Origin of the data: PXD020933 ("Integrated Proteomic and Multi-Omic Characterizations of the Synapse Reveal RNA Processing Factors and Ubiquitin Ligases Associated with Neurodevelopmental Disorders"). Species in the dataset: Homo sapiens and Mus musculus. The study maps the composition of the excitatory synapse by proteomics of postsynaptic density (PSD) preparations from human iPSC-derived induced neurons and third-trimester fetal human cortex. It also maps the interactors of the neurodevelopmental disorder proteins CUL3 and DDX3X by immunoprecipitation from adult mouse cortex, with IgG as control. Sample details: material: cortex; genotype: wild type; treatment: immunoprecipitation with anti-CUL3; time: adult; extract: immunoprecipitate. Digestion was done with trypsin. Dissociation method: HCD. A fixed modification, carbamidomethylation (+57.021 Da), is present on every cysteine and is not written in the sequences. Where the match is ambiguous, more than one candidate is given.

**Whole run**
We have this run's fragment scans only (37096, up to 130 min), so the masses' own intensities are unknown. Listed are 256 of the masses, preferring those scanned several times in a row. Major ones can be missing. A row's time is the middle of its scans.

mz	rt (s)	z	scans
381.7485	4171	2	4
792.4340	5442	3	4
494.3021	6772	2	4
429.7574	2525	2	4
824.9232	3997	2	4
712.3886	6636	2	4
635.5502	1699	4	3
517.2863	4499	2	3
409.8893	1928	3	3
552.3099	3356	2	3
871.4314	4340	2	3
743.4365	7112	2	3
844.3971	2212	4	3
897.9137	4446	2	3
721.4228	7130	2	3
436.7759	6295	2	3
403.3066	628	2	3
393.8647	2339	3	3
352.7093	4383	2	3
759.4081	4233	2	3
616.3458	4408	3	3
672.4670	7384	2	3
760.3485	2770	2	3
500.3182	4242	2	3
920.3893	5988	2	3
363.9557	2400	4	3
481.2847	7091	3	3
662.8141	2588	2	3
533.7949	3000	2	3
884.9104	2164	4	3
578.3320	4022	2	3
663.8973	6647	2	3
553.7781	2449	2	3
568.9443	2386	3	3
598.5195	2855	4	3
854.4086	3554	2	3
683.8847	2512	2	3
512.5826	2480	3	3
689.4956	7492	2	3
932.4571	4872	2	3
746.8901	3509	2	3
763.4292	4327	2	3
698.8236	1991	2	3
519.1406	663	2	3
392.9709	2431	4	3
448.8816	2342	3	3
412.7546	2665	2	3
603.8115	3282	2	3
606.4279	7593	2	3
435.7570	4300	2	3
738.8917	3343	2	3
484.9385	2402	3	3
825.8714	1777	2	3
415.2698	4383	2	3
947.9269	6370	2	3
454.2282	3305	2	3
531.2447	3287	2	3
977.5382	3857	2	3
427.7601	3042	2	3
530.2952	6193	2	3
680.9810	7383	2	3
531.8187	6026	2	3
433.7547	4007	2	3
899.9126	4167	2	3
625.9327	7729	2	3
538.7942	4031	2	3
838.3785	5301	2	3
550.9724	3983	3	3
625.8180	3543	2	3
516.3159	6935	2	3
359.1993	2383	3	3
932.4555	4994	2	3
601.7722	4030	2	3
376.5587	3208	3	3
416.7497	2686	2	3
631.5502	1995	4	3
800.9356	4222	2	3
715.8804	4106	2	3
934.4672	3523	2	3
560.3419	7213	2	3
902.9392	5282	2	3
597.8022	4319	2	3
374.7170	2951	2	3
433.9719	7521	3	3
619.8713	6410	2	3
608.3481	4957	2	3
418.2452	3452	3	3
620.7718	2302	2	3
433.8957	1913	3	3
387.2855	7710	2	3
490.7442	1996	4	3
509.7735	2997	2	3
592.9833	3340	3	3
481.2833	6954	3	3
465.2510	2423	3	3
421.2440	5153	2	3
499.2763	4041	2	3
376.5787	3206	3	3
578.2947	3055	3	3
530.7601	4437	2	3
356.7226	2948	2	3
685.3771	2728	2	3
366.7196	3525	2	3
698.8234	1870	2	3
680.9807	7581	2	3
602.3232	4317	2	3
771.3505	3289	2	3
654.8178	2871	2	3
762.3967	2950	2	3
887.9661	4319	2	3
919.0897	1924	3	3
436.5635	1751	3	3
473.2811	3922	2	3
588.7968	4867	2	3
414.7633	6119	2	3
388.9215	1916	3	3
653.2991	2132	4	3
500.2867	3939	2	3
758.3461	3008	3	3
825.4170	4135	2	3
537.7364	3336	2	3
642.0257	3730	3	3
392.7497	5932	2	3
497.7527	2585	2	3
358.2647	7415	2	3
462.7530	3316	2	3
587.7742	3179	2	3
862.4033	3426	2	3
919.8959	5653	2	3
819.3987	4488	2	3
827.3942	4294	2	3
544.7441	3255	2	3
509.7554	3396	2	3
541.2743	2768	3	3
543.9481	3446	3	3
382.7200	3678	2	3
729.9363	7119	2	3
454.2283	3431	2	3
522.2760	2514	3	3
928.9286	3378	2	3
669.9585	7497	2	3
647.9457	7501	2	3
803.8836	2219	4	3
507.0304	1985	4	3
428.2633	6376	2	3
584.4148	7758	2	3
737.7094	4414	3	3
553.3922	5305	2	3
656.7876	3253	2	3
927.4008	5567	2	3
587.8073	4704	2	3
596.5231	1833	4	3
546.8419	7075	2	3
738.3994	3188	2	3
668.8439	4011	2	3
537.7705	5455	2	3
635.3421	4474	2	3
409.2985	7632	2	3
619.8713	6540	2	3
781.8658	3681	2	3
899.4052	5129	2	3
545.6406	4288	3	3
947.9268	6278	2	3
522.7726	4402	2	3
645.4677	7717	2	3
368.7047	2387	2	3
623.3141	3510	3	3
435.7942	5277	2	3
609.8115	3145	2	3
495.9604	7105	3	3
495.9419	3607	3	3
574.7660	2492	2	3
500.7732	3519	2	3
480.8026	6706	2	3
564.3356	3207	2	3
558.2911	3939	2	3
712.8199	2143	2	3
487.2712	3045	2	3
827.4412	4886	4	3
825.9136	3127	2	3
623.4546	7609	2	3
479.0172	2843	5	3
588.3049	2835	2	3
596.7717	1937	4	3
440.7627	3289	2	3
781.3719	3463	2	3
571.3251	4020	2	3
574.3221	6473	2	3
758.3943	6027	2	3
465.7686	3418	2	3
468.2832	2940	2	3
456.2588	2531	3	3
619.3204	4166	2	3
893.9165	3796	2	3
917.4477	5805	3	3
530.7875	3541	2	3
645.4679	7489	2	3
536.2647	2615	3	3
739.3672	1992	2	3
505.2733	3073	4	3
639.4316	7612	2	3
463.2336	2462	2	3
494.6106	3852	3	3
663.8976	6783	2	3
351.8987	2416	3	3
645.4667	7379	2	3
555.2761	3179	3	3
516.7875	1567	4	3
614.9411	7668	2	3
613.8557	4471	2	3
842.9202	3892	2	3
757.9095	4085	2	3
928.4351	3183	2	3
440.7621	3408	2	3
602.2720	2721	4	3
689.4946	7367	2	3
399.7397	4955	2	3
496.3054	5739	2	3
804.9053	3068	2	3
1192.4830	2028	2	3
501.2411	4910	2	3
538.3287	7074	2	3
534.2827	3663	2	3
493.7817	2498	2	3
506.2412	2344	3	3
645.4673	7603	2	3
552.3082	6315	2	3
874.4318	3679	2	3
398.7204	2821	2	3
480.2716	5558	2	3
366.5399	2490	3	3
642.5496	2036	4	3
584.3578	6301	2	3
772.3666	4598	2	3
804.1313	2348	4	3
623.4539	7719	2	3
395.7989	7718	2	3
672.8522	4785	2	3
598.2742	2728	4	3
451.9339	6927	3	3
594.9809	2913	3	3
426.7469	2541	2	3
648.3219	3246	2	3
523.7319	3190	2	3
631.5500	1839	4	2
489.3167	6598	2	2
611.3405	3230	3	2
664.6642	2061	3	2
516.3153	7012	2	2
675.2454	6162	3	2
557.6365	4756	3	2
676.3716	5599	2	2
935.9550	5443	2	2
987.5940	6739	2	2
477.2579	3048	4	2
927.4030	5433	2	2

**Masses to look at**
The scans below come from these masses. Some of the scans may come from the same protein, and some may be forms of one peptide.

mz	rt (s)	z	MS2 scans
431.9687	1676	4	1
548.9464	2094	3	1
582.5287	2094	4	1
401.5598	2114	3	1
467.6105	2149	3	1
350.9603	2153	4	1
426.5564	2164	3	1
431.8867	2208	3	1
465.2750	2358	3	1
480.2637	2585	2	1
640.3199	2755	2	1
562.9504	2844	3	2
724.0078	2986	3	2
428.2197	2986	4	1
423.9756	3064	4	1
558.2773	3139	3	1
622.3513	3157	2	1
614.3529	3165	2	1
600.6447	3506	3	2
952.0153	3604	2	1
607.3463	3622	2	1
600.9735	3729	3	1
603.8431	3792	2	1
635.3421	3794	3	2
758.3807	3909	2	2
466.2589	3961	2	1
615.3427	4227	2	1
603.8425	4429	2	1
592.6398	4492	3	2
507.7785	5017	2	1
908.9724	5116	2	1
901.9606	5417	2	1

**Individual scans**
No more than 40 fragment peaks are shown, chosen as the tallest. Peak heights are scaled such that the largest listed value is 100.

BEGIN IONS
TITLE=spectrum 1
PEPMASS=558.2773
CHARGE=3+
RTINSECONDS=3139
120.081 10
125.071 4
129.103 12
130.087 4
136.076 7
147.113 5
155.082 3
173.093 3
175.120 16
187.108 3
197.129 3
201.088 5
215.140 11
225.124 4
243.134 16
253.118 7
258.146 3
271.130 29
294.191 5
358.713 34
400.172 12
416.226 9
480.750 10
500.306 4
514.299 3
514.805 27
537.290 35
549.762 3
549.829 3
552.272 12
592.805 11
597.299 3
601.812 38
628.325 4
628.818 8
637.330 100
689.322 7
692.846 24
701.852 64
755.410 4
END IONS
Labelled peaks: int EA-CO = 173.093; y1+ = 175.120; int EA = 201.088; a2+ = 243.134; b2-H2O+ = 253.118; b2+ = 271.130; y4++ = 294.191; y5++ = 358.713; b3+ = 400.172; y6++ = 416.226; y7++ = 480.750; y8++ = 537.290; p-H2O+++ = 552.272; y9-H2O++ = 592.805; y9++ = 601.812; y10-H2O++ = 628.325; y10-NH3++ = 628.818; y10++ = 637.330; y11-H2O++ = 692.846; y11++ = 701.852
Ranked matches: {"[+27.9949]-ELEAELEDERKQR": "85%"}
Protein: Myosin-10 (Myh10, Q61879)

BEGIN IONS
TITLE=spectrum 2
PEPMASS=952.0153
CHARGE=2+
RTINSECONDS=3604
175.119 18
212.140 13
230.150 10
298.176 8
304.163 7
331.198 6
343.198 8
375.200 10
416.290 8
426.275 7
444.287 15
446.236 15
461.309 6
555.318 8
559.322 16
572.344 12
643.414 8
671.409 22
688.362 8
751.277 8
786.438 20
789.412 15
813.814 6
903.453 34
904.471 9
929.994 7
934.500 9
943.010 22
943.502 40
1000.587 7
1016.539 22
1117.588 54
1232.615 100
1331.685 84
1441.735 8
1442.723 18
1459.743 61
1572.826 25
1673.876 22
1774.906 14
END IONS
Labelled peaks: y1+ = 175.119; b2-H2O+ = 212.140; b2+ = 230.150; y2+ = 304.163; b3+ = 331.198; int TLQ = 343.198; y3+ = 375.200; a4+ = 416.290; b4-H2O+ = 426.275; b4+ = 444.287; y4+ = 446.236; b5-NH3+ = 555.318; y5+ = 559.322; b5+ = 572.344; a6+ = 643.414; b6+ = 671.409; y6+ = 688.362; b7+ = 786.438; y7+ = 789.412; y8+ = 903.453; p-H2O++ = 943.010; p-NH3++ = 943.502; y9+ = 1016.539; y10+ = 1117.588; y11+ = 1232.615; y12+ = 1331.685; y13-H2O+ = 1441.735; y13-NH3+ = 1442.723; y13+ = 1459.743; y14+ = 1572.826; y15+ = 1673.876
Ranked matches: {"KTTLQVDTLNTELAAER": "99%"}
Protein: Myosin-10 (Myh10, Q61879)

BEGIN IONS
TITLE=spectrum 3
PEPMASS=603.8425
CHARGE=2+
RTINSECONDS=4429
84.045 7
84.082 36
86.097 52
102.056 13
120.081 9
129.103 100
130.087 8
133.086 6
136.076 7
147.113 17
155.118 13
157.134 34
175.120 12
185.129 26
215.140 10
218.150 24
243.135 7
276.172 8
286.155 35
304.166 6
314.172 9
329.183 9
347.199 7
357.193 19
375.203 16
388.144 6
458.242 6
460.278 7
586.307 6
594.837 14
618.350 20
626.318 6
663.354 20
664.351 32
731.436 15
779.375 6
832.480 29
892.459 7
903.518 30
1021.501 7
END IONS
Labelled peaks: imm E-H2O = 84.045; imm K-NH3 = 84.082; imm L/I = 86.097; imm E = 102.056; imm F = 120.081; y1-H2O+ = 129.103; y1-NH3+ = 130.087; y1+ = 147.113; int AL-CO = 157.134; int AL = 185.129; int TI = 215.140; y2+ = 218.150; int LE = 243.135; a2+ = 276.172; b2-H2O+ = 286.155; b2+ = 304.166; int ALE = 314.172; y3-H2O+ = 329.183; b3-H2O+ = 357.193; b3+ = 375.203; b4-H2O+ = 458.242; y4+ = 460.278; p-H2O++ = 594.837; y6+ = 618.350; y7+ = 731.436; y8+ = 832.480; y9+ = 903.518
Ranked matches: {"[+27.9949]-FKATISALEAK": "85%"}
Protein: Myosin-10 (Myh10, Q61879)

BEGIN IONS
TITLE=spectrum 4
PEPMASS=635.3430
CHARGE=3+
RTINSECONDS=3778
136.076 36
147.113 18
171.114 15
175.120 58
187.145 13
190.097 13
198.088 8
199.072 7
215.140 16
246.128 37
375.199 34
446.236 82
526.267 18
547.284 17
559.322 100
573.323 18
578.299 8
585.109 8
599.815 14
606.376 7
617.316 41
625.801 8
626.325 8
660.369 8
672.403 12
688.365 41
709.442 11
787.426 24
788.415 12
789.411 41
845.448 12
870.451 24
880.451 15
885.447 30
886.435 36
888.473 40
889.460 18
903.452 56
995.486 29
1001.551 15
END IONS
Relative to scan 2, the neutral mass is about 0.99 Da heavier. Recurring here: scan 2's y1+, y3+, y4+, y5+, y6+, y7+ and y8+. Moved by the same mass: scan 2's b5+ to 573.323, b6+ to 672.403, b7+ to 787.426.
Labelled peaks: y1+ = 175.120; int TL-CO = 187.145; int TL = 215.140; y3+ = 375.199; y4+ = 446.236; y5+ = 559.322; b5+ = 573.323; b11-H2O++ = 599.815; b6+ = 672.403; y6+ = 688.365; b7+ = 787.426; y7+ = 789.411; b8-H2O+ = 870.451; y8-H2O+ = 885.447; y8-NH3+ = 886.435; b8+ = 888.473; y8+ = 903.452; b9+ = 1001.551
Ranked matches: {"KTTLQ[+0.9840]VDTLNTELAAER": "95%"}
Protein: Myosin-10 (Myh10, Q61879)

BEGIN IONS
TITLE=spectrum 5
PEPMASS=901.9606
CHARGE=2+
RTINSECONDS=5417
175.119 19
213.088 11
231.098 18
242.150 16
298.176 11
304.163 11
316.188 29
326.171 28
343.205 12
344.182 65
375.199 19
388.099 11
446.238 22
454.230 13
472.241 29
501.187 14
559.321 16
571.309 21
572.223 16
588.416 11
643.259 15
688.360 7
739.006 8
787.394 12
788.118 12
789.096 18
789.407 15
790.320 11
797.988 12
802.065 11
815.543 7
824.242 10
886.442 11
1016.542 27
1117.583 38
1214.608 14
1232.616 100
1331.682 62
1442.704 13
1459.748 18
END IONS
Against scan 2, this peptide measures about 100.11 Da lighter. Recurring here: scan 2's y5+, y6+, y7+, y9+, y10+, y11+, y12+ and y13+. Moved by the same mass: scan 2's b4+ to 344.182 (b3+ here), b5+ to 472.241 (b4+ here), b6+ to 571.309 (b5+ here).
Labelled peaks: y1+ = 175.119; b2-H2O+ = 213.088; b2+ = 231.098; int LQ = 242.150; y2+ = 304.163; a3+ = 316.188; b3-H2O+ = 326.171; b3+ = 344.182; y3+ = 375.199; y4+ = 446.238; b4-H2O+ = 454.230; b4+ = 472.241; y5+ = 559.321; b5+ = 571.309; y6+ = 688.360; b7+ = 787.394; y7+ = 789.407; y9+ = 1016.542; y10+ = 1117.583; y11-H2O+ = 1214.608; y11+ = 1232.616; y12+ = 1331.682; y13-NH3+ = 1442.704; y13+ = 1459.748
Ranked matches: {"[+27.9949]-TTLQVDTLNTELAAER": "80%"}
Protein: Myosin-10 (Myh10, Q61879), if the peptide is right

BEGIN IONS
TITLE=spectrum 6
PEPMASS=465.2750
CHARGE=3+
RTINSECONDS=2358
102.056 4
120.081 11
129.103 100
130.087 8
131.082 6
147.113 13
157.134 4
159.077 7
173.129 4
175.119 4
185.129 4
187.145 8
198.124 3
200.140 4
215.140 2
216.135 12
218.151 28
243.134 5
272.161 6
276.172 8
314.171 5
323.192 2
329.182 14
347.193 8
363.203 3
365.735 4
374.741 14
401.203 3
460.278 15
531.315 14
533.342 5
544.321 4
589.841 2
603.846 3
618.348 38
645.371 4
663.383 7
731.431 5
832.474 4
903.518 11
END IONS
Compared with scan 3, this peptide measures about 187.13 Da heavier. The peaks in common include scan 3's y1+, y2+, y4+, y6+, y7+, y8+ and y9+.
Labelled peaks: imm E = 102.056; imm F = 120.081; y1-H2O+ = 129.103; y1-NH3+ = 130.087; int SA-CO = 131.082; y1+ = 147.113; int AL-CO = 157.134; int SA = 159.077; int AL = 185.129; int TI-CO = 187.145; b2-H2O+ = 198.124; y2-H2O+ = 200.140; int TI = 215.140; b2+ = 216.135; y2+ = 218.151; int LE = 243.134; int ISA = 272.161; int KF = 276.172; int ALE = 314.171; b6-H2O++ = 323.192; y3-H2O+ = 329.182; y3+ = 347.193; b3+ = 363.203; int SALE = 401.203; y4+ = 460.278; y5+ = 531.315; b5-H2O+ = 544.321; y11++ = 589.841; y6+ = 618.348; b6-H2O+ = 645.371; b6+ = 663.383; y7+ = 731.431; y8+ = 832.474; y9+ = 903.518
Ranked matches: {"SKFKATISALEAK": "99%"}
Protein: Myosin-10 (Myh10, Q61879)

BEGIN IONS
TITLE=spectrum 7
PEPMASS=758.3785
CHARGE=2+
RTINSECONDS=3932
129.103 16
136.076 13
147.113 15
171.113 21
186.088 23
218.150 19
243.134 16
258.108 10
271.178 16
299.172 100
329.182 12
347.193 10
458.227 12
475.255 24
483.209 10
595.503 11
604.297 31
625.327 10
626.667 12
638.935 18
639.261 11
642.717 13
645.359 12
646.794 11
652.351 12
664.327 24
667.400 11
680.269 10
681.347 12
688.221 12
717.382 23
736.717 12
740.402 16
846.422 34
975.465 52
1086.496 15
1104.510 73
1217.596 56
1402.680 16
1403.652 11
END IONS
Labelled peaks: y1-H2O+ = 129.103; y1+ = 147.113; b2+ = 171.113; int GQ = 186.088; y2+ = 218.150; int LE = 243.134; int EQ = 258.108; a3+ = 271.178; b3+ = 299.172; y3-H2O+ = 329.182; y3+ = 347.193; y4-NH3+ = 458.227; y4+ = 475.255; y5+ = 604.297; y11-H2O++ = 664.327; y6+ = 717.382; y7+ = 846.422; y8+ = 975.465; y9-H2O+ = 1086.496; y9+ = 1104.510; y10+ = 1217.596; y12+ = 1402.680
Ranked matches: {"IGQLEEQ[+0.9840]LEQEAK": "90%"}
Protein: Myosin-10 (Myh10, Q61879)

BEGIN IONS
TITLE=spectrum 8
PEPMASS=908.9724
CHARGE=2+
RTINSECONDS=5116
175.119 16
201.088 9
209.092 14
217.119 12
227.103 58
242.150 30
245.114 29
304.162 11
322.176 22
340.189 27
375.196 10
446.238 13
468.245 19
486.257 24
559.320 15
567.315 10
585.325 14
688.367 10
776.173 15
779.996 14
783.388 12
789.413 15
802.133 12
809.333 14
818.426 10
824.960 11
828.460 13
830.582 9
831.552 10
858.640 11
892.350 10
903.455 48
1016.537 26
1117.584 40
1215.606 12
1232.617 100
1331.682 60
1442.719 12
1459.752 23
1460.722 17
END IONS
Compared with scan 2, the neutral mass is about 86.09 Da lighter. Recurring here: scan 2's y6+, y7+, y8+, y9+, y10+, y11+, y12+ and y13+. Shifted by that mass: scan 2's b3+ to 245.114 (b2+ here), b5+ to 486.257 (b4+ here), b6+ to 585.325 (b5+ here).
Labelled peaks: y1+ = 175.119; int AE = 201.088; a2+ = 217.119; b2-H2O+ = 227.103; int LQ = 242.150; b2+ = 245.114; y2+ = 304.162; b3-H2O+ = 340.189; y3+ = 375.196; y4+ = 446.238; b4-H2O+ = 468.245; b4+ = 486.257; y5+ = 559.320; b5-H2O+ = 567.315; b5+ = 585.325; y6+ = 688.367; b7-H2O+ = 783.388; y7+ = 789.413; y8+ = 903.455; y9+ = 1016.537; y10+ = 1117.584; y11+ = 1232.617; y12+ = 1331.682; y13+ = 1459.752
Ranked matches: {"[+42.0106]-TTLQVDTLNTELAAER": "75%"}
Protein: Myosin-10 (Myh10, Q61879), if the peptide is right

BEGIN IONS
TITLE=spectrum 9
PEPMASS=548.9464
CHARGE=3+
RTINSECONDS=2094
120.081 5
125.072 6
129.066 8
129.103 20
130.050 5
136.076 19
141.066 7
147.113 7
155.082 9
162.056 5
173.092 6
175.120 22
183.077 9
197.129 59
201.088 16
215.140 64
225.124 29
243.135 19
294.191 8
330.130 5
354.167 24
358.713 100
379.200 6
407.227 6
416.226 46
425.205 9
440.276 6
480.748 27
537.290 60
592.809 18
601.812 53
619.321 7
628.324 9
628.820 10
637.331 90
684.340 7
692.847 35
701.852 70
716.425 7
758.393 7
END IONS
Relative to scan 1, this peptide measures about 27.99 Da lighter. The peaks in common include that scan's y4++, y5++, y6++, y7++, y8++, y9++, y10++ and y11++. Shifted by that mass: that scan's b2+ to 243.135.
Labelled peaks: int EA-CO = 173.092; y1+ = 175.120; int EA-H2O = 183.077; int EA = 201.088; a2+ = 215.140; b2-H2O+ = 225.124; b2+ = 243.135; y4++ = 294.191; int EAE = 330.130; b3-H2O+ = 354.167; y5++ = 358.713; y6++ = 416.226; b4-H2O+ = 425.205; y7++ = 480.748; y8++ = 537.290; y9-H2O++ = 592.809; y9++ = 601.812; y10-H2O++ = 628.324; y10-NH3++ = 628.820; y10++ = 637.331; y11-H2O++ = 692.847; y11++ = 701.852; y5+ = 716.425; y12++ = 758.393
Ranked matches: {"ELEAELEDERKQR": "99%"}
Protein: Myosin-10 (Myh10, Q61879)

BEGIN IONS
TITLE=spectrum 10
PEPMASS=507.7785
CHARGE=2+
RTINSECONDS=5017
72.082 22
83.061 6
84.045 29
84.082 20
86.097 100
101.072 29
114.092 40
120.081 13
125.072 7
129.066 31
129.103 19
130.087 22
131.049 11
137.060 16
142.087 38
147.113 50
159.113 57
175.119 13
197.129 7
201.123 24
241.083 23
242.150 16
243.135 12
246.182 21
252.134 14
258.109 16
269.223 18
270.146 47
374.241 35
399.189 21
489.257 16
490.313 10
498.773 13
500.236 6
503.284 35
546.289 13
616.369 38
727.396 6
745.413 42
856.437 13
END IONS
Labelled peaks: imm V = 72.082; imm E-H2O = 84.045; imm K-NH3 = 84.082; imm L/I = 86.097; imm Q = 101.072; a1+ = 114.092; int GA = 129.066; y1-H2O+ = 129.103; y1-NH3+ = 130.087; b1+ = 142.087; y1+ = 147.113; a2+ = 242.150; int EL = 243.135; y2+ = 246.182; b2-H2O+ = 252.134; int QE = 258.109; b2+ = 270.146; y4+ = 374.241; b3+ = 399.189; p-H2O++ = 498.773; int QELE = 500.236; y5+ = 503.284; y6+ = 616.369; y7-H2O+ = 727.396; y7+ = 745.413; y8-NH3+ = 856.437
Ranked matches: {"[+27.9949]-LQELEGAVK": "90%"}
Protein: Myosin-10 (Myh10, Q61879)

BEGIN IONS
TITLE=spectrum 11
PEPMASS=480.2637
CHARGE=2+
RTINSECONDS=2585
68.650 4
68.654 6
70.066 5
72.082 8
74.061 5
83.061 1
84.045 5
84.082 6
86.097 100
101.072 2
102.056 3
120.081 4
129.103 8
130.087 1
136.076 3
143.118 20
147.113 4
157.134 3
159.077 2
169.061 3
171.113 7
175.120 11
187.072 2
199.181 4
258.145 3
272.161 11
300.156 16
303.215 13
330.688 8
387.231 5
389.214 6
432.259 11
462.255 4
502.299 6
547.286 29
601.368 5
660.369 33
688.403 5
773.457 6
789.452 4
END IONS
Labelled peaks: imm E-H2O = 84.045; imm K-NH3 = 84.082; imm L/I = 86.097; imm E = 102.056; a2+ = 159.077; b2-H2O+ = 169.061; y1+ = 175.120; b2+ = 187.072; int EK = 258.145; a3+ = 272.161; b3+ = 300.156; y2+ = 303.215; y5++ = 330.688; y6++ = 387.231; y3+ = 432.259; y4+ = 547.286; y5+ = 660.369; y6+ = 773.457
Ranked matches: {"[+27.9949]-SALLDEKR": "80%", "S[+27.9949]ALLDEKR": "10%"}
Protein: Myosin-10 (Myh10, Q61879)

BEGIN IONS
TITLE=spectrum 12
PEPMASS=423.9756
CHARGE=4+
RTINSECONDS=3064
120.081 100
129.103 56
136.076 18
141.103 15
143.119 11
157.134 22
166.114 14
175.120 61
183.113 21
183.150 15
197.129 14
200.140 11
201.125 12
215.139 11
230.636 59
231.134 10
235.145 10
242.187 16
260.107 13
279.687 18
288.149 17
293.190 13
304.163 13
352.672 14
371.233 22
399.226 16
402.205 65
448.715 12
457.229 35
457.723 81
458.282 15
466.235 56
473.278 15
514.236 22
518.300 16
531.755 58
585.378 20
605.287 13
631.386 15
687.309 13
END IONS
Labelled peaks: imm F = 120.081; y2++ = 166.114; y1+ = 175.120; y3++ = 230.636; b2+ = 242.187; int MQ = 260.107; y4++ = 288.149; y5++ = 352.672; b3+ = 371.233; y6++ = 402.205; y7-H2O++ = 457.229; y7-NH3++ = 457.723; y7++ = 466.235; int KEIF = 518.300; y8++ = 531.755; y9++ = 605.287; b5+ = 631.386; y5-NH3+ = 687.309
Ranked matches: {"LKEIFMQVEDERR": "99%"}
Protein: Myosin-10 (Myh10, Q61879)

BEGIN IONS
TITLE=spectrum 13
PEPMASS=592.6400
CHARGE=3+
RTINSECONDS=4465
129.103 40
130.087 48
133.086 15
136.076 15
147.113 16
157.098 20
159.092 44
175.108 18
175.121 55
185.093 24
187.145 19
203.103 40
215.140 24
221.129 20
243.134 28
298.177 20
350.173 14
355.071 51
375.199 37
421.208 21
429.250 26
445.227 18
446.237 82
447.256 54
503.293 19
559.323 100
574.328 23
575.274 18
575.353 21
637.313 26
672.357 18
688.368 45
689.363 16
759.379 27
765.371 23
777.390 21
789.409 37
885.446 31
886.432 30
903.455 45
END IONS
Compared with scan 4, the neutral mass is about 128.11 Da lighter. Shared peaks include scan 4's y1+, y3+, y4+, y5+, y6+, y7+ and y8+.
Labelled peaks: a2+ = 175.108; y1+ = 175.121; b2-H2O+ = 185.093; int TL-CO = 187.145; b2+ = 203.103; int TL = 215.140; int LQ[+0.9840] = 243.134; b3-H2O+ = 298.177; y3+ = 375.199; b4+ = 445.227; y4+ = 446.237; y5+ = 559.323; y6+ = 688.368; y7+ = 789.409; y8-H2O+ = 885.446; y8-NH3+ = 886.432; y8+ = 903.455
Ranked matches: {"TTLQ[+0.9840]VDTLNTELAAER": "95%"}
Protein: Myosin-10 (Myh10, Q61879)

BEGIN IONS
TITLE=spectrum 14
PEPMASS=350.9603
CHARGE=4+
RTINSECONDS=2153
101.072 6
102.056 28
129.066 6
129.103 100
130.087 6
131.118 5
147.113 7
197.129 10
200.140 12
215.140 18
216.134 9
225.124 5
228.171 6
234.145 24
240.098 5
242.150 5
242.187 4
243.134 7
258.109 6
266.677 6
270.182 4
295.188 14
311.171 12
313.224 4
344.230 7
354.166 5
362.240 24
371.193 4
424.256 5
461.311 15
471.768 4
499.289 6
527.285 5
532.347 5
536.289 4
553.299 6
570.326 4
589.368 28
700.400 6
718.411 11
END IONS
Labelled peaks: imm Q = 101.072; imm E = 102.056; int GA = 129.066; y1-H2O+ = 129.103; y1-NH3+ = 130.087; y1+ = 147.113; y6+++ = 197.129; b2+ = 200.140; int EL-CO = 215.140; y2-H2O+ = 216.134; int EL-H2O = 225.124; int VK = 228.171; y2+ = 234.145; int QE-H2O = 240.098; int LQ = 242.150; int KL = 242.187; int EL = 243.134; int QE = 258.109; y5++ = 266.677; y6++ = 295.188; b3+ = 313.224; y3-H2O+ = 344.230; y3+ = 362.240; int LQE = 371.193; b4-NH3+ = 424.256; y4+ = 461.311; y9-H2O++ = 471.768; int KLQE = 499.289; y5+ = 532.347; y10-NH3++ = 536.289; b5-NH3+ = 553.299; b5+ = 570.326; y6+ = 589.368; y7-H2O+ = 700.400; y7+ = 718.411
Ranked matches: {"AKLQELEGAVKSK": "99%"}
Protein: Myosin-10 (Myh10, Q61879)

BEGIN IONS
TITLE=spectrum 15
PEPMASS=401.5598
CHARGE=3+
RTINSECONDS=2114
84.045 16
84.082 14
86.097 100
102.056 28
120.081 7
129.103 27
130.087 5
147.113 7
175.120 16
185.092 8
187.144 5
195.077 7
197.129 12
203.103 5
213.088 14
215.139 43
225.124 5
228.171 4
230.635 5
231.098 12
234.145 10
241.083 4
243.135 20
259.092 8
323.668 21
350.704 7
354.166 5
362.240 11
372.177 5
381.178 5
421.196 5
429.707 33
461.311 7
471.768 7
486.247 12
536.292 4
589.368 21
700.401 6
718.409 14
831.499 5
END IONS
Compared with scan 14, this peptide measures about 198.15 Da lighter. Shared peaks include that scan's y1+, y2+, y3+, y4+, y6+ and y7+. Moved by the same mass: that scan's b5+ to 372.177 (b3+ here).
Labelled peaks: imm E-H2O = 84.045; imm K-NH3 = 84.082; imm L/I = 86.097; imm E = 102.056; y1-H2O+ = 129.103; y1-NH3+ = 130.087; y1+ = 147.113; a2+ = 215.139; b2-H2O+ = 225.124; int VK = 228.171; int Q[+0.9840]E-CO = 231.098; y2+ = 234.145; int Q[+0.9840]E-H2O = 241.083; b2+ = 243.135; int Q[+0.9840]E = 259.092; y7-H2O++ = 350.704; b3-H2O+ = 354.166; y3+ = 362.240; b3+ = 372.177; y4+ = 461.311; y9-H2O++ = 471.768; y10-H2O++ = 536.292; y6+ = 589.368; y7-H2O+ = 700.401; y7+ = 718.409; y8+ = 831.499
Ranked matches: {"LQ[+0.9840]ELEGAVKSK": "98%"}
Protein: Myosin-10 (Myh10, Q61879)

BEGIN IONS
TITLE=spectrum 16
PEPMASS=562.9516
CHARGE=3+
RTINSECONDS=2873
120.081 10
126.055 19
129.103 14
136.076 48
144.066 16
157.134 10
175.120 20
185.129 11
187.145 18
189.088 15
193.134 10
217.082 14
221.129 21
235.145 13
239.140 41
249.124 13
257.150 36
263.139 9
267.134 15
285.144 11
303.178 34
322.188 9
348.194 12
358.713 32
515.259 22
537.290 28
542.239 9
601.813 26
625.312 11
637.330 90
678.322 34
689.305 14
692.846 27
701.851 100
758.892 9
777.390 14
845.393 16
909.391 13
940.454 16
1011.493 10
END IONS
Relative to scan 9, this peptide measures about 42.02 Da heavier. Recurring here: that scan's y1+, y5++, y8++, y9++, y10++ and y11++. Moved by the same mass: scan 9's b2+ to 285.144.
Labelled peaks: a1+ = 144.066; y1+ = 175.120; a2+ = 257.150; b2-H2O+ = 267.134; b2+ = 285.144; y2+ = 303.178; y5++ = 358.713; y8++ = 537.290; y9++ = 601.813; y10++ = 637.330; y11++ = 701.851
Ranked matches: {"[+42.0106]-ELEAELEDERKQR": "70%"}
Protein: Myosin-10 (Myh10, Q61879), if the peptide is right

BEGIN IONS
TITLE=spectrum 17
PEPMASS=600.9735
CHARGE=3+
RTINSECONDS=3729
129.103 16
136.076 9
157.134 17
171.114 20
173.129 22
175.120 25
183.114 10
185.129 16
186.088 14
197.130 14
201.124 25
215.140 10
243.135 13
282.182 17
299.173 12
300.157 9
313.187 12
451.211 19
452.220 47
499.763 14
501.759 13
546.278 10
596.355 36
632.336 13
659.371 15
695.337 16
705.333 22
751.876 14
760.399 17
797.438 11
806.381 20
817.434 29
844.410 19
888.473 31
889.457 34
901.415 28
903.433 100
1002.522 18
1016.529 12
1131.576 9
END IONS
Compared with scan 7, the neutral mass is about 285.16 Da heavier. The peaks in common include scan 7's b2+ and b3+. Moved by the same mass: scan 7's y3+ to 632.336 (y5+ here), y4+ to 760.399 (y6+ here), y6+ to 1002.522 (y8+ here), y7+ to 1131.576 (y9+ here).
Labelled peaks: b2+ = 171.114; y1+ = 175.120; b3+ = 299.173; y8++ = 501.759; y5+ = 632.336; y11++ = 695.337; y12++ = 751.876; y6+ = 760.399; y14++ = 844.410; y8+ = 1002.522; y9+ = 1131.576
Ranked matches: {"IGQLEEQ[+0.9840]LEQEAKER": "98%"}
Protein: Myosin-10 (Myh10, Q61879)

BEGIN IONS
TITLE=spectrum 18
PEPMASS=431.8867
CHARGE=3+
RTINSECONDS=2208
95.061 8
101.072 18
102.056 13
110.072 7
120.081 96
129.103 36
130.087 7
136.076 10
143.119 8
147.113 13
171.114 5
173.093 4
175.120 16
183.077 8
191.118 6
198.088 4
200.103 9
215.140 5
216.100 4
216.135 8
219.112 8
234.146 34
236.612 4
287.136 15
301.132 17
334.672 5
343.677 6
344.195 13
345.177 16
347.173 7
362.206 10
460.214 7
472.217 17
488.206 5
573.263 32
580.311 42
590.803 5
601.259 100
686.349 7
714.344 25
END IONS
Labelled peaks: imm Q = 101.072; imm E = 102.056; imm F = 120.081; y1-H2O+ = 129.103; y1-NH3+ = 130.087; y1+ = 147.113; a2+ = 173.093; b2-H2O+ = 183.077; int FA-CO = 191.118; int QS-H2O = 198.088; int AQ = 200.103; int QS = 216.100; y2-H2O+ = 216.135; int FA = 219.112; y2+ = 234.146; b4++ = 236.612; int AQS = 287.136; b5++ = 301.132; y3-H2O+ = 344.195; y3-NH3+ = 345.177; int FAQ = 347.173; y3+ = 362.206; b4+ = 472.217; a5+ = 573.263; y5+ = 580.311; y10++ = 590.803; b5+ = 601.259; a6+ = 686.349; b6+ = 714.344
Ranked matches: {"[+42.0106]-ASRDEIFAQSK": "90%"}
Protein: Myosin-10 (Myh10, Q61879)

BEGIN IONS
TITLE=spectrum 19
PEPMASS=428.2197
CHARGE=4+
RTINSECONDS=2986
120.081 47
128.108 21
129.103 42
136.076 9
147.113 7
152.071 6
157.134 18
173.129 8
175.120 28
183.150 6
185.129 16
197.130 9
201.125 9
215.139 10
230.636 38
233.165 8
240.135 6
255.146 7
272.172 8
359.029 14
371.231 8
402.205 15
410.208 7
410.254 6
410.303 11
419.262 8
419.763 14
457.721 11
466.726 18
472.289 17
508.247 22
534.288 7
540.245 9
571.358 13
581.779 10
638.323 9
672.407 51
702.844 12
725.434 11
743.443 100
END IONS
Against scan 12, the neutral mass is about 16.98 Da heavier. Recurring here: scan 12's b3+, y1+, y3++ and y6++. Shifted by that mass, divided by the ion's charge: that scan's y8++ to 540.245.
Labelled peaks: imm F = 120.081; y1+ = 175.120; y3++ = 230.636; b3+ = 371.231; y6++ = 402.205; y7-H2O++ = 457.721; y7++ = 466.726; y8-CH4SO++ = 508.247; y8++ = 540.245
Ranked matches: {"LKEIFM[+15.9949]Q[+0.9840]VEDERR": "99%"}
Protein: Myosin-10 (Myh10, Q61879)

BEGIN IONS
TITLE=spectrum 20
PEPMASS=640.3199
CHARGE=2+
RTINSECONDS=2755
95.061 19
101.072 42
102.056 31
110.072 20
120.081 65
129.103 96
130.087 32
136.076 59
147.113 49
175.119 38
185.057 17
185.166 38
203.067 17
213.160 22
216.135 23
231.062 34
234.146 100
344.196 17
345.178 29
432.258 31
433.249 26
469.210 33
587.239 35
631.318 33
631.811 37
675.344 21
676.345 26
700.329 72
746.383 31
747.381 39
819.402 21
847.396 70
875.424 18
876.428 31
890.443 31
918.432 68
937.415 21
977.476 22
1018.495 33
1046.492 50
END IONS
Labelled peaks: imm Q = 101.072; imm E = 102.056; imm F = 120.081; y1-H2O+ = 129.103; y1-NH3+ = 130.087; y1+ = 147.113; y2-H2O+ = 216.135; y2+ = 234.146; y3-H2O+ = 344.196; y3-NH3+ = 345.178; b5+ = 587.239; p-H2O++ = 631.318; p-NH3++ = 631.811; b6+ = 700.329; a7+ = 819.402; b7+ = 847.396; a8+ = 890.443; b8+ = 918.432; a9+ = 1018.495; b9+ = 1046.492
Ranked matches: {"[+27.9949]-ASRDEIFAQSK": "45%", "AS[+27.9949]RDEIFAQSK": "30%"}
Protein: Myosin-10 (Myh10, Q61879), if the peptide is right

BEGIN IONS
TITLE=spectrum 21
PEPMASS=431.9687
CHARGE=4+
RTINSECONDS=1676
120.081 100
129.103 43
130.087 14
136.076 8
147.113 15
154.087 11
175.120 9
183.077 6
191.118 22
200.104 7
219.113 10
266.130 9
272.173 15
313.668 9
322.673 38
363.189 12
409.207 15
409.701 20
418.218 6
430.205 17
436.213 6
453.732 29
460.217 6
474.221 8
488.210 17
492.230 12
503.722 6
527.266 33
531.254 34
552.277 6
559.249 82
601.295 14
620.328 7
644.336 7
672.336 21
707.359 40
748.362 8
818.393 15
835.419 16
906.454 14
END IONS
Labelled peaks: imm F = 120.081; y1-H2O+ = 129.103; y1-NH3+ = 130.087; y1+ = 147.113; int FA-CO = 191.118; int AQ = 200.104; int FA = 219.113; y3+ = 363.189; y7-H2O++ = 409.207; y7-NH3++ = 409.701; b4+ = 430.205; y8++ = 453.732; y4-H2O+ = 474.221; int SRDE = 488.210; y4+ = 492.230; y9++ = 527.266; a5+ = 531.254; b5+ = 559.249; y5+ = 620.328; a6+ = 644.336; b6+ = 672.336; y6+ = 707.359; y7-NH3+ = 818.393; y7+ = 835.419; y8+ = 906.454
Ranked matches: {"ASRDEIFAQSKESEK": "99%"}
Protein: Myosin-10 (Myh10, Q61879)

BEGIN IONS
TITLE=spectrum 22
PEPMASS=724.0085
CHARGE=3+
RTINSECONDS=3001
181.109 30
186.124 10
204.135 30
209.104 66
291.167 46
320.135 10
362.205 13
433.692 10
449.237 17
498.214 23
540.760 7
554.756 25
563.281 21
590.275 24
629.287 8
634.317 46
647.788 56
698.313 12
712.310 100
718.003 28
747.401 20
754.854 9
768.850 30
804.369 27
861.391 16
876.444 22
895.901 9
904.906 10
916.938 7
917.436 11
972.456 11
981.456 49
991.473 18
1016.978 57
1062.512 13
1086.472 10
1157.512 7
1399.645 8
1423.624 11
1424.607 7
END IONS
Labelled peaks: a2+ = 181.109; y2-H2O+ = 186.124; y2+ = 204.135; b2+ = 209.104; y3+ = 291.167; b3-H2O+ = 320.135; y4+ = 362.205; b7++ = 433.692; y5+ = 449.237; b8++ = 498.214; b9++ = 554.756; y6+ = 563.281; b10++ = 590.275; y7+ = 634.317; b11++ = 647.788; b12++ = 712.310; p-H2O+++ = 718.003; y8+ = 747.401; b13++ = 768.850; b14++ = 804.369; b15++ = 861.391; y9+ = 876.444; b16-H2O++ = 895.901; b16++ = 904.906; y17++ = 916.938; y17++ isotope = 917.436; y18-H2O++ = 972.456; y18++ = 981.456; y10+ = 991.473; y19++ = 1016.978; y11+ = 1062.512; b12+ = 1423.624
Ranked matches: {"HAEQERDELADEIANSASGK": "99%"}
Protein: Myosin-10 (Myh10, Q61879)

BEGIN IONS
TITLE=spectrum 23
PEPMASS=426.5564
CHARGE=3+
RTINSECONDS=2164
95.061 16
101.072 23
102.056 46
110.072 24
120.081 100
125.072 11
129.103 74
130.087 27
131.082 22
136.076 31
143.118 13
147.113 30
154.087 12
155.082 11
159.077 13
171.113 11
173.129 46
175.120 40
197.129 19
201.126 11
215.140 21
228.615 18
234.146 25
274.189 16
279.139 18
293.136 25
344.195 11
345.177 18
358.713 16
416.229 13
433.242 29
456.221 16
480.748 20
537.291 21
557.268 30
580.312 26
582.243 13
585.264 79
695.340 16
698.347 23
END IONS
Compared with scan 18, this peptide measures about 15.99 Da lighter. Recurring here: scan 18's y1+, y2+ and y5+. Shifted by that mass, divided by the ion's charge: that scan's b4+ to 456.221, b4++ to 228.615, b5+ to 585.264, b5++ to 293.136, b6+ to 698.347.
Labelled peaks: imm Q = 101.072; imm E = 102.056; imm F = 120.081; y1-H2O+ = 129.103; y1-NH3+ = 130.087; y1+ = 147.113; b4++ = 228.615; y2+ = 234.146; b5++ = 293.136; y3-H2O+ = 344.195; y3-NH3+ = 345.177; y4+ = 433.242; b4+ = 456.221; b10-H2O++ = 557.268; y5+ = 580.312; b5+ = 585.264; b6+ = 698.347
Ranked matches: {"[+26.0157]-ASRDEIFAQSK": "85%"}
Protein: Myosin-10 (Myh10, Q61879)

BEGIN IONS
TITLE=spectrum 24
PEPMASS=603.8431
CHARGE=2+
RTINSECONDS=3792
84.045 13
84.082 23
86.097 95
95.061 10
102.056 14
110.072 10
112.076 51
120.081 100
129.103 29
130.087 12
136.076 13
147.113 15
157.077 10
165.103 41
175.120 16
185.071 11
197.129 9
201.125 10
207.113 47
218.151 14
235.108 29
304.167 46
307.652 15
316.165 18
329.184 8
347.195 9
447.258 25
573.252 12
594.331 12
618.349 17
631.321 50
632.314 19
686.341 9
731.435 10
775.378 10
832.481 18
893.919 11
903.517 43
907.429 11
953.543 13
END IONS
Labelled peaks: imm E-H2O = 84.045; imm K-NH3 = 84.082; imm L/I = 86.097; imm E = 102.056; imm F = 120.081; y1-H2O+ = 129.103; y1-NH3+ = 130.087; y1+ = 147.113; y2-NH3+ = 201.125; y2+ = 218.151; b2+ = 304.167; y3-H2O+ = 329.184; y3+ = 347.195; y6+ = 618.349; y7+ = 731.435; y8+ = 832.481; y9+ = 903.517
Ranked matches: {"[+27.9949]-FKATISALEAK": "45%", "FK[+27.9949]ATISALEAK": "45%"}
Protein: Myosin-10 (Myh10, Q61879)

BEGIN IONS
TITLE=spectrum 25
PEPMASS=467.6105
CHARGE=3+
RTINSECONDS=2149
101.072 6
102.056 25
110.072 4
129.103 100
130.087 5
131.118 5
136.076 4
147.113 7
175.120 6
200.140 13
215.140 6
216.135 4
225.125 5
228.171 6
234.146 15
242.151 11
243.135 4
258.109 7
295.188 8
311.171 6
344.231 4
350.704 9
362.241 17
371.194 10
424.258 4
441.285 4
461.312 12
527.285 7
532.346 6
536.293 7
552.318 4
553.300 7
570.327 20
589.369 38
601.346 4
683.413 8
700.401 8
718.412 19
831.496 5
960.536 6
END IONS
Same neutral mass as scan 14, at another charge and at about the same time. Shared peaks include that scan's y1+, y2+, y3+, y4+, y5+, y6+, y6++ and y7+.
Labelled peaks: imm Q = 101.072; imm E = 102.056; y1-H2O+ = 129.103; y1-NH3+ = 130.087; y1+ = 147.113; b2+ = 200.140; int EL-CO = 215.140; y2-H2O+ = 216.135; int EL-H2O = 225.125; int VK = 228.171; y2+ = 234.146; int LQ = 242.151; int EL = 243.135; int QE = 258.109; y6++ = 295.188; y3-H2O+ = 344.231; y7-H2O++ = 350.704; y3+ = 362.241; int LQE = 371.194; b4-NH3+ = 424.258; b4+ = 441.285; y4+ = 461.312; y5+ = 532.346; y10-NH3++ = 536.293; b5-H2O+ = 552.318; b5-NH3+ = 553.300; b5+ = 570.327; y6+ = 589.369; y11++ = 601.346; b6+ = 683.413; y7-H2O+ = 700.401; y7+ = 718.412; y8+ = 831.496; y9+ = 960.536
Ranked matches: {"AKLQELEGAVKSK": "99%"}
Protein: Myosin-10 (Myh10, Q61879)

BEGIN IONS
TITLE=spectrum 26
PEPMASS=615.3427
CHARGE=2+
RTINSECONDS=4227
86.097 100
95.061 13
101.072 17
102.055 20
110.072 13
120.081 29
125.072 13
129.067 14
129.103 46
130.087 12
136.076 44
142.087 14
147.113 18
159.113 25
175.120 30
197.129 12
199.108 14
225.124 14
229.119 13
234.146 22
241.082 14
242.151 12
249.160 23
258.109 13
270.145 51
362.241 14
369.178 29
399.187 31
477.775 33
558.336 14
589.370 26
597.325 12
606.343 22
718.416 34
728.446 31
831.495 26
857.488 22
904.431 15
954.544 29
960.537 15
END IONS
Relative to scan 10, the neutral mass is about 215.13 Da heavier. Shared peaks include that scan's b1+, b2+, b3+ and y1+. Shifted by that mass: scan 10's y4+ to 589.370 (y6+ here), y5+ to 718.416 (y7+ here), y6+ to 831.495 (y8+ here), y7+ to 960.537 (y9+ here).
Labelled peaks: imm L/I = 86.097; imm Q = 101.072; imm E = 102.055; int GA = 129.067; y1-H2O+ = 129.103; y1-NH3+ = 130.087; b1+ = 142.087; y1+ = 147.113; y2+ = 234.146; a2+ = 242.151; int QE = 258.109; b2+ = 270.145; y3+ = 362.241; b3+ = 399.187; y6+ = 589.370; p-H2O++ = 606.343; y7+ = 718.416; y8+ = 831.495; y9+ = 960.537
Ranked matches: {"[+27.9949]-LQELEGAVKSK": "90%"}
Protein: Myosin-10 (Myh10, Q61879)

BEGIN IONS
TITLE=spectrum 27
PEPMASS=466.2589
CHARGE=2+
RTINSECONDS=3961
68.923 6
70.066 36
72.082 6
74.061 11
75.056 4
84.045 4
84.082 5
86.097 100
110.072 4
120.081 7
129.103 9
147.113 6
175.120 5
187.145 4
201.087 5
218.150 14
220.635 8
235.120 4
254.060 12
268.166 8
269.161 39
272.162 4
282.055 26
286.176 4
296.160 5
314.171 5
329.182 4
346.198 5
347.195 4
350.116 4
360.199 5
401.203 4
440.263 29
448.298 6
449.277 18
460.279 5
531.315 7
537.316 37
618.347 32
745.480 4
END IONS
Relative to scan 3, this peptide measures about 275.17 Da lighter. Recurring here: scan 3's y1+, y2+, y4+ and y6+.
Labelled peaks: imm T = 74.061; imm E-H2O = 84.045; imm K-NH3 = 84.082; imm L/I = 86.097; y1-H2O+ = 129.103; y1+ = 147.113; b2+ = 201.087; y2+ = 218.150; int ISA = 272.162; a3+ = 286.176; b3-H2O+ = 296.160; b3+ = 314.171; y3-H2O+ = 329.182; y3+ = 347.195; b4+ = 401.203; y4+ = 460.279; y5+ = 531.315; y6+ = 618.347
Ranked matches: {"[+27.9949]-ATISALEAK": "85%", "AT[+27.9949]ISALEAK": "5%"}
Protein: Myosin-10 (Myh10, Q61879)

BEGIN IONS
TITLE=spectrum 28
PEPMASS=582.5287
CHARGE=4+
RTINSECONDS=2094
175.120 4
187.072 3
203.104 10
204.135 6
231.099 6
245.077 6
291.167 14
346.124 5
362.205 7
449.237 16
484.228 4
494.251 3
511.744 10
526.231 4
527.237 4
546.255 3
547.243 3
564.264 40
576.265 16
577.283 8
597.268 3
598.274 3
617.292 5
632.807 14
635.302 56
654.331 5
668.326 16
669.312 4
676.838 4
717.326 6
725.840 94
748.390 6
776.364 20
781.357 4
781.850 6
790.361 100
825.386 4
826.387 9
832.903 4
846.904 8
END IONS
Compared with scan 22, the neutral mass is about 157.08 Da heavier. Recurring here: that scan's y2+, y3+, y4+ and y5+.
Labelled peaks: int AD = 187.072; y2+ = 204.135; int DE = 245.077; y3+ = 291.167; y4+ = 362.205; y5+ = 449.237; b12+++ = 484.228; b4+ = 494.251; b8++ = 511.744; y6-H2O+ = 546.255; y6-NH3+ = 547.243; y6+ = 564.264; b9++ = 576.265; y7-H2O+ = 617.292; b10++ = 632.807; y7+ = 635.302; b11++ = 668.326; b12-NH3++ = 717.326; b12++ = 725.840; y8+ = 748.390; b13-H2O++ = 781.357; b13-NH3++ = 781.850; b13++ = 790.361; b14++ = 846.904
Ranked matches: {"RHAEQERDELADEIAN[+0.9840]SASGK": "99%"}
Protein: Myosin-10 (Myh10, Q61879)

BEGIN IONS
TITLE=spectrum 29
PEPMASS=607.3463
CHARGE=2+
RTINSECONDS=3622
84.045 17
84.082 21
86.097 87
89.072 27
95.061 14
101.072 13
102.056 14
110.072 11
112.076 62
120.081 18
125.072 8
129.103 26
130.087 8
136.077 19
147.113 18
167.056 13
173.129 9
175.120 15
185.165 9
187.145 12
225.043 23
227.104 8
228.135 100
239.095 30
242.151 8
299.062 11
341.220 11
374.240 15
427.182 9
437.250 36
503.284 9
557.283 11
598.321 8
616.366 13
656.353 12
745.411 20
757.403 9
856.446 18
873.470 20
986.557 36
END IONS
Relative to scan 10, the neutral mass is about 199.14 Da heavier. Recurring here: scan 10's y1+, y4+, y5+, y6+ and y7+. Moved by the same mass: that scan's b1+ to 341.220 (b3+ here), b3+ to 598.321 (b5+ here).
Labelled peaks: imm E-H2O = 84.045; imm K-NH3 = 84.082; imm L/I = 86.097; imm Q = 101.072; imm E = 102.056; y1-H2O+ = 129.103; y1-NH3+ = 130.087; y1+ = 147.113; b2+ = 228.135; int LQ = 242.151; b3+ = 341.220; y4+ = 374.240; y5+ = 503.284; b5+ = 598.321; y6+ = 616.366; y7+ = 745.411; y8-NH3+ = 856.446; y8+ = 873.470; y9+ = 986.557
Ranked matches: {"AK[+27.9949]LQELEGAVK": "60%", "[+27.9949]-AKLQELEGAVK": "30%"}
Protein: Myosin-10 (Myh10, Q61879)

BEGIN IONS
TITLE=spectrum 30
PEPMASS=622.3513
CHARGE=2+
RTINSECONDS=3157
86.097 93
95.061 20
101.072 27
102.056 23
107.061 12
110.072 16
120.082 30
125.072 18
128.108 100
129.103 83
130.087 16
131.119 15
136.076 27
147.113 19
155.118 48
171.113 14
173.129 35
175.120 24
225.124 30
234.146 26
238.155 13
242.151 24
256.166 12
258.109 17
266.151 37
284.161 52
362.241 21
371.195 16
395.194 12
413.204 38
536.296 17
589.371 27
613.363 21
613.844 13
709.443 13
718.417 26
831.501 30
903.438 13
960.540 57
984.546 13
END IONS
Compared with scan 26, the neutral mass is about 14.02 Da heavier. Recurring here: scan 26's y1+, y2+, y3+, y6+, y7+, y8+ and y9+. Moved by the same mass: that scan's b2+ to 284.161, b3+ to 413.204.
Labelled peaks: imm L/I = 86.097; imm Q = 101.072; imm E = 102.056; a1+ = 128.108; y1-H2O+ = 129.103; y1-NH3+ = 130.087; y1+ = 147.113; int AV = 171.113; y2+ = 234.146; a2+ = 256.166; int QE = 258.109; b2-H2O+ = 266.151; b2+ = 284.161; y3+ = 362.241; int QEL = 371.195; b3-H2O+ = 395.194; b3+ = 413.204; y10-NH3++ = 536.296; y6+ = 589.371; p-NH3++ = 613.844; y7+ = 718.417; y8+ = 831.501; y9+ = 960.540
Ranked matches: {"[+42.0106]-LQELEGAVKSK": "80%"}
Protein: Myosin-10 (Myh10, Q61879), if the peptide is right

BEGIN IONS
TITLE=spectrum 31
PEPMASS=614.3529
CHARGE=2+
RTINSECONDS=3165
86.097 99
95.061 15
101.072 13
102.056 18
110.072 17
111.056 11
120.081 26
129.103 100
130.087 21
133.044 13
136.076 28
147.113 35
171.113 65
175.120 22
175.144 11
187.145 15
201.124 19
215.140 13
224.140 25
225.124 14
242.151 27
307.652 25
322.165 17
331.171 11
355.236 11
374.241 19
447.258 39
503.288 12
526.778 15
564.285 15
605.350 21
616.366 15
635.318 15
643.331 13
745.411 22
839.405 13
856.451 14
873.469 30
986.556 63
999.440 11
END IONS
Relative to scan 10, the neutral mass is about 213.15 Da heavier. The peaks in common include scan 10's y1+, y4+, y5+, y6+ and y7+. Shifted by that mass: that scan's b1+ to 355.236 (b3+ here).
Labelled peaks: imm L/I = 86.097; imm Q = 101.072; imm E = 102.056; y1-H2O+ = 129.103; y1-NH3+ = 130.087; y1+ = 147.113; int AV = 171.113; b2-H2O+ = 224.140; b2-NH3+ = 225.124; b2+ = 242.151; b3+ = 355.236; y4+ = 374.241; y5+ = 503.288; p-H2O++ = 605.350; y6+ = 616.366; y7+ = 745.411; y8-NH3+ = 856.451; y8+ = 873.469; y9+ = 986.556
Ranked matches: {"[+42.0106]-AKLQELEGAVK": "80%"}
Protein: Myosin-10 (Myh10, Q61879), if the peptide is right

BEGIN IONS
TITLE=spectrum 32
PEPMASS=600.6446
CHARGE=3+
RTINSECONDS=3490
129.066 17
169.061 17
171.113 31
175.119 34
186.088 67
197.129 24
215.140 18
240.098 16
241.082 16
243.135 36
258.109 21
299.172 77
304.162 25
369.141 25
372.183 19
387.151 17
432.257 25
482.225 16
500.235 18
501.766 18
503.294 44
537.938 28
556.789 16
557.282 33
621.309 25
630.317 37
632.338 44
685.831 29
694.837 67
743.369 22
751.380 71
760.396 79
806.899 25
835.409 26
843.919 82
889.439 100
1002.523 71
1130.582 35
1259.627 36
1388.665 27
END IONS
Against scan 17, this peptide measures about 0.99 Da lighter. The peaks in common include that scan's b2+, b3+, y1+, y5+, y6+, y8+ and y8++. Shifted by that mass, divided by the ion's charge: that scan's y9+ to 1130.582, y11++ to 694.837, y12++ to 751.380, y14++ to 843.919.
Labelled peaks: b2+ = 171.113; y1+ = 175.119; int GQ = 186.088; int LE-CO = 215.140; int EQ-H2O = 240.098; int LE = 243.135; int EQ = 258.109; b3+ = 299.172; y2+ = 304.162; int EEQ-H2O = 369.141; int EEQ = 387.151; y3+ = 432.257; int QLEE = 500.235; y8++ = 501.766; y4+ = 503.294; y9-H2O++ = 556.789; y9-NH3++ = 557.282; y10-H2O++ = 621.309; y10++ = 630.317; y5+ = 632.338; y11-H2O++ = 685.831; y11++ = 694.837; y6-NH3+ = 743.369; y12++ = 751.380; y6+ = 760.396; y13-NH3++ = 806.899; y14-NH3++ = 835.409; y14++ = 843.919; y7+ = 889.439; y8+ = 1002.523; y9+ = 1130.582; y10+ = 1259.627; y11+ = 1388.665
Ranked matches: {"IGQLEEQLEQEAKER": "99%"}
Protein: Myosin-10 (Myh10, Q61879)

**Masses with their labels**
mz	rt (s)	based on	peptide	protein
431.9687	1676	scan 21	ASRDEIFAQSKESEK	Myh10
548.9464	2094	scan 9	ELEAELEDERKQR	Myh10
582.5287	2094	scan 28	RHAEQERDELADEIAN[+0.9840]SASGK	Myh10
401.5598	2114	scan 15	LQ[+0.9840]ELEGAVKSK	Myh10
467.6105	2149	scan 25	AKLQELEGAVKSK	Myh10
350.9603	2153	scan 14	AKLQELEGAVKSK	Myh10
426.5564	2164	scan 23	[+26.0157]-ASRDEIFAQSK	Myh10
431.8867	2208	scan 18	[+42.0106]-ASRDEIFAQSK	Myh10
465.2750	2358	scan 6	SKFKATISALEAK	Myh10
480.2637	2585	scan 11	[+27.9949]-SALLDEKR (site uncertain)	Myh10
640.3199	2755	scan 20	[+27.9949]-ASRDEIFAQSK (only a guess)	Myh10, if the peptide is right
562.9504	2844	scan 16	[+42.0106]-ELEAELEDERKQR (uncertain)	Myh10, if the peptide is right
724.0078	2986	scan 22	HAEQERDELADEIANSASGK	Myh10
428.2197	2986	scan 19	LKEIFM[+15.9949]Q[+0.9840]VEDERR	Myh10
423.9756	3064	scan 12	LKEIFMQVEDERR	Myh10
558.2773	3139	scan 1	[+27.9949]-ELEAELEDERKQR	Myh10
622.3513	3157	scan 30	[+42.0106]-LQELEGAVKSK (uncertain)	Myh10, if the peptide is right
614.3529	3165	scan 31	[+42.0106]-AKLQELEGAVK (uncertain)	Myh10, if the peptide is right
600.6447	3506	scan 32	IGQLEEQLEQEAKER	Myh10
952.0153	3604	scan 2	KTTLQVDTLNTELAAER	Myh10
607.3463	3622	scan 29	AK[+27.9949]LQELEGAVK (site uncertain)	Myh10
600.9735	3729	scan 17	IGQLEEQ[+0.9840]LEQEAKER	Myh10
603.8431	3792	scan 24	[+27.9949]-FKATISALEAK (site uncertain)	Myh10
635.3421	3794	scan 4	KTTLQ[+0.9840]VDTLNTELAAER	Myh10
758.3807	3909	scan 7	IGQLEEQ[+0.9840]LEQEAK	Myh10
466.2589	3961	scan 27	[+27.9949]-ATISALEAK (site uncertain)	Myh10
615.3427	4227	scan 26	[+27.9949]-LQELEGAVKSK	Myh10
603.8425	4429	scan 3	[+27.9949]-FKATISALEAK	Myh10
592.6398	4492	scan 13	TTLQ[+0.9840]VDTLNTELAAER	Myh10
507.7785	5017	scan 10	[+27.9949]-LQELEGAVK	Myh10
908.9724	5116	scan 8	[+42.0106]-TTLQVDTLNTELAAER (uncertain)	Myh10, if the peptide is right
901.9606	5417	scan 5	[+27.9949]-TTLQVDTLNTELAAER (uncertain)	Myh10, if the peptide is right

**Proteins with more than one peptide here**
- Scans 1, 2, 3, 4, 6, 7, 9, 10, 11, 12, 13, 14, 15, 17, 18, 19, 21, 22, 23, 24, 25, 26, 27, 28, 29 and 32: 18 peptides of Myosin-10 (Myh10, Q61879). These scans cover residues 1600-1612, 1666-1680, 1704-1732, 1761-1777, 1799-1837 and 1851-1863 of its 1976 residues. Scans 5, 8, 16, 20, 30 and 31 may belong here too.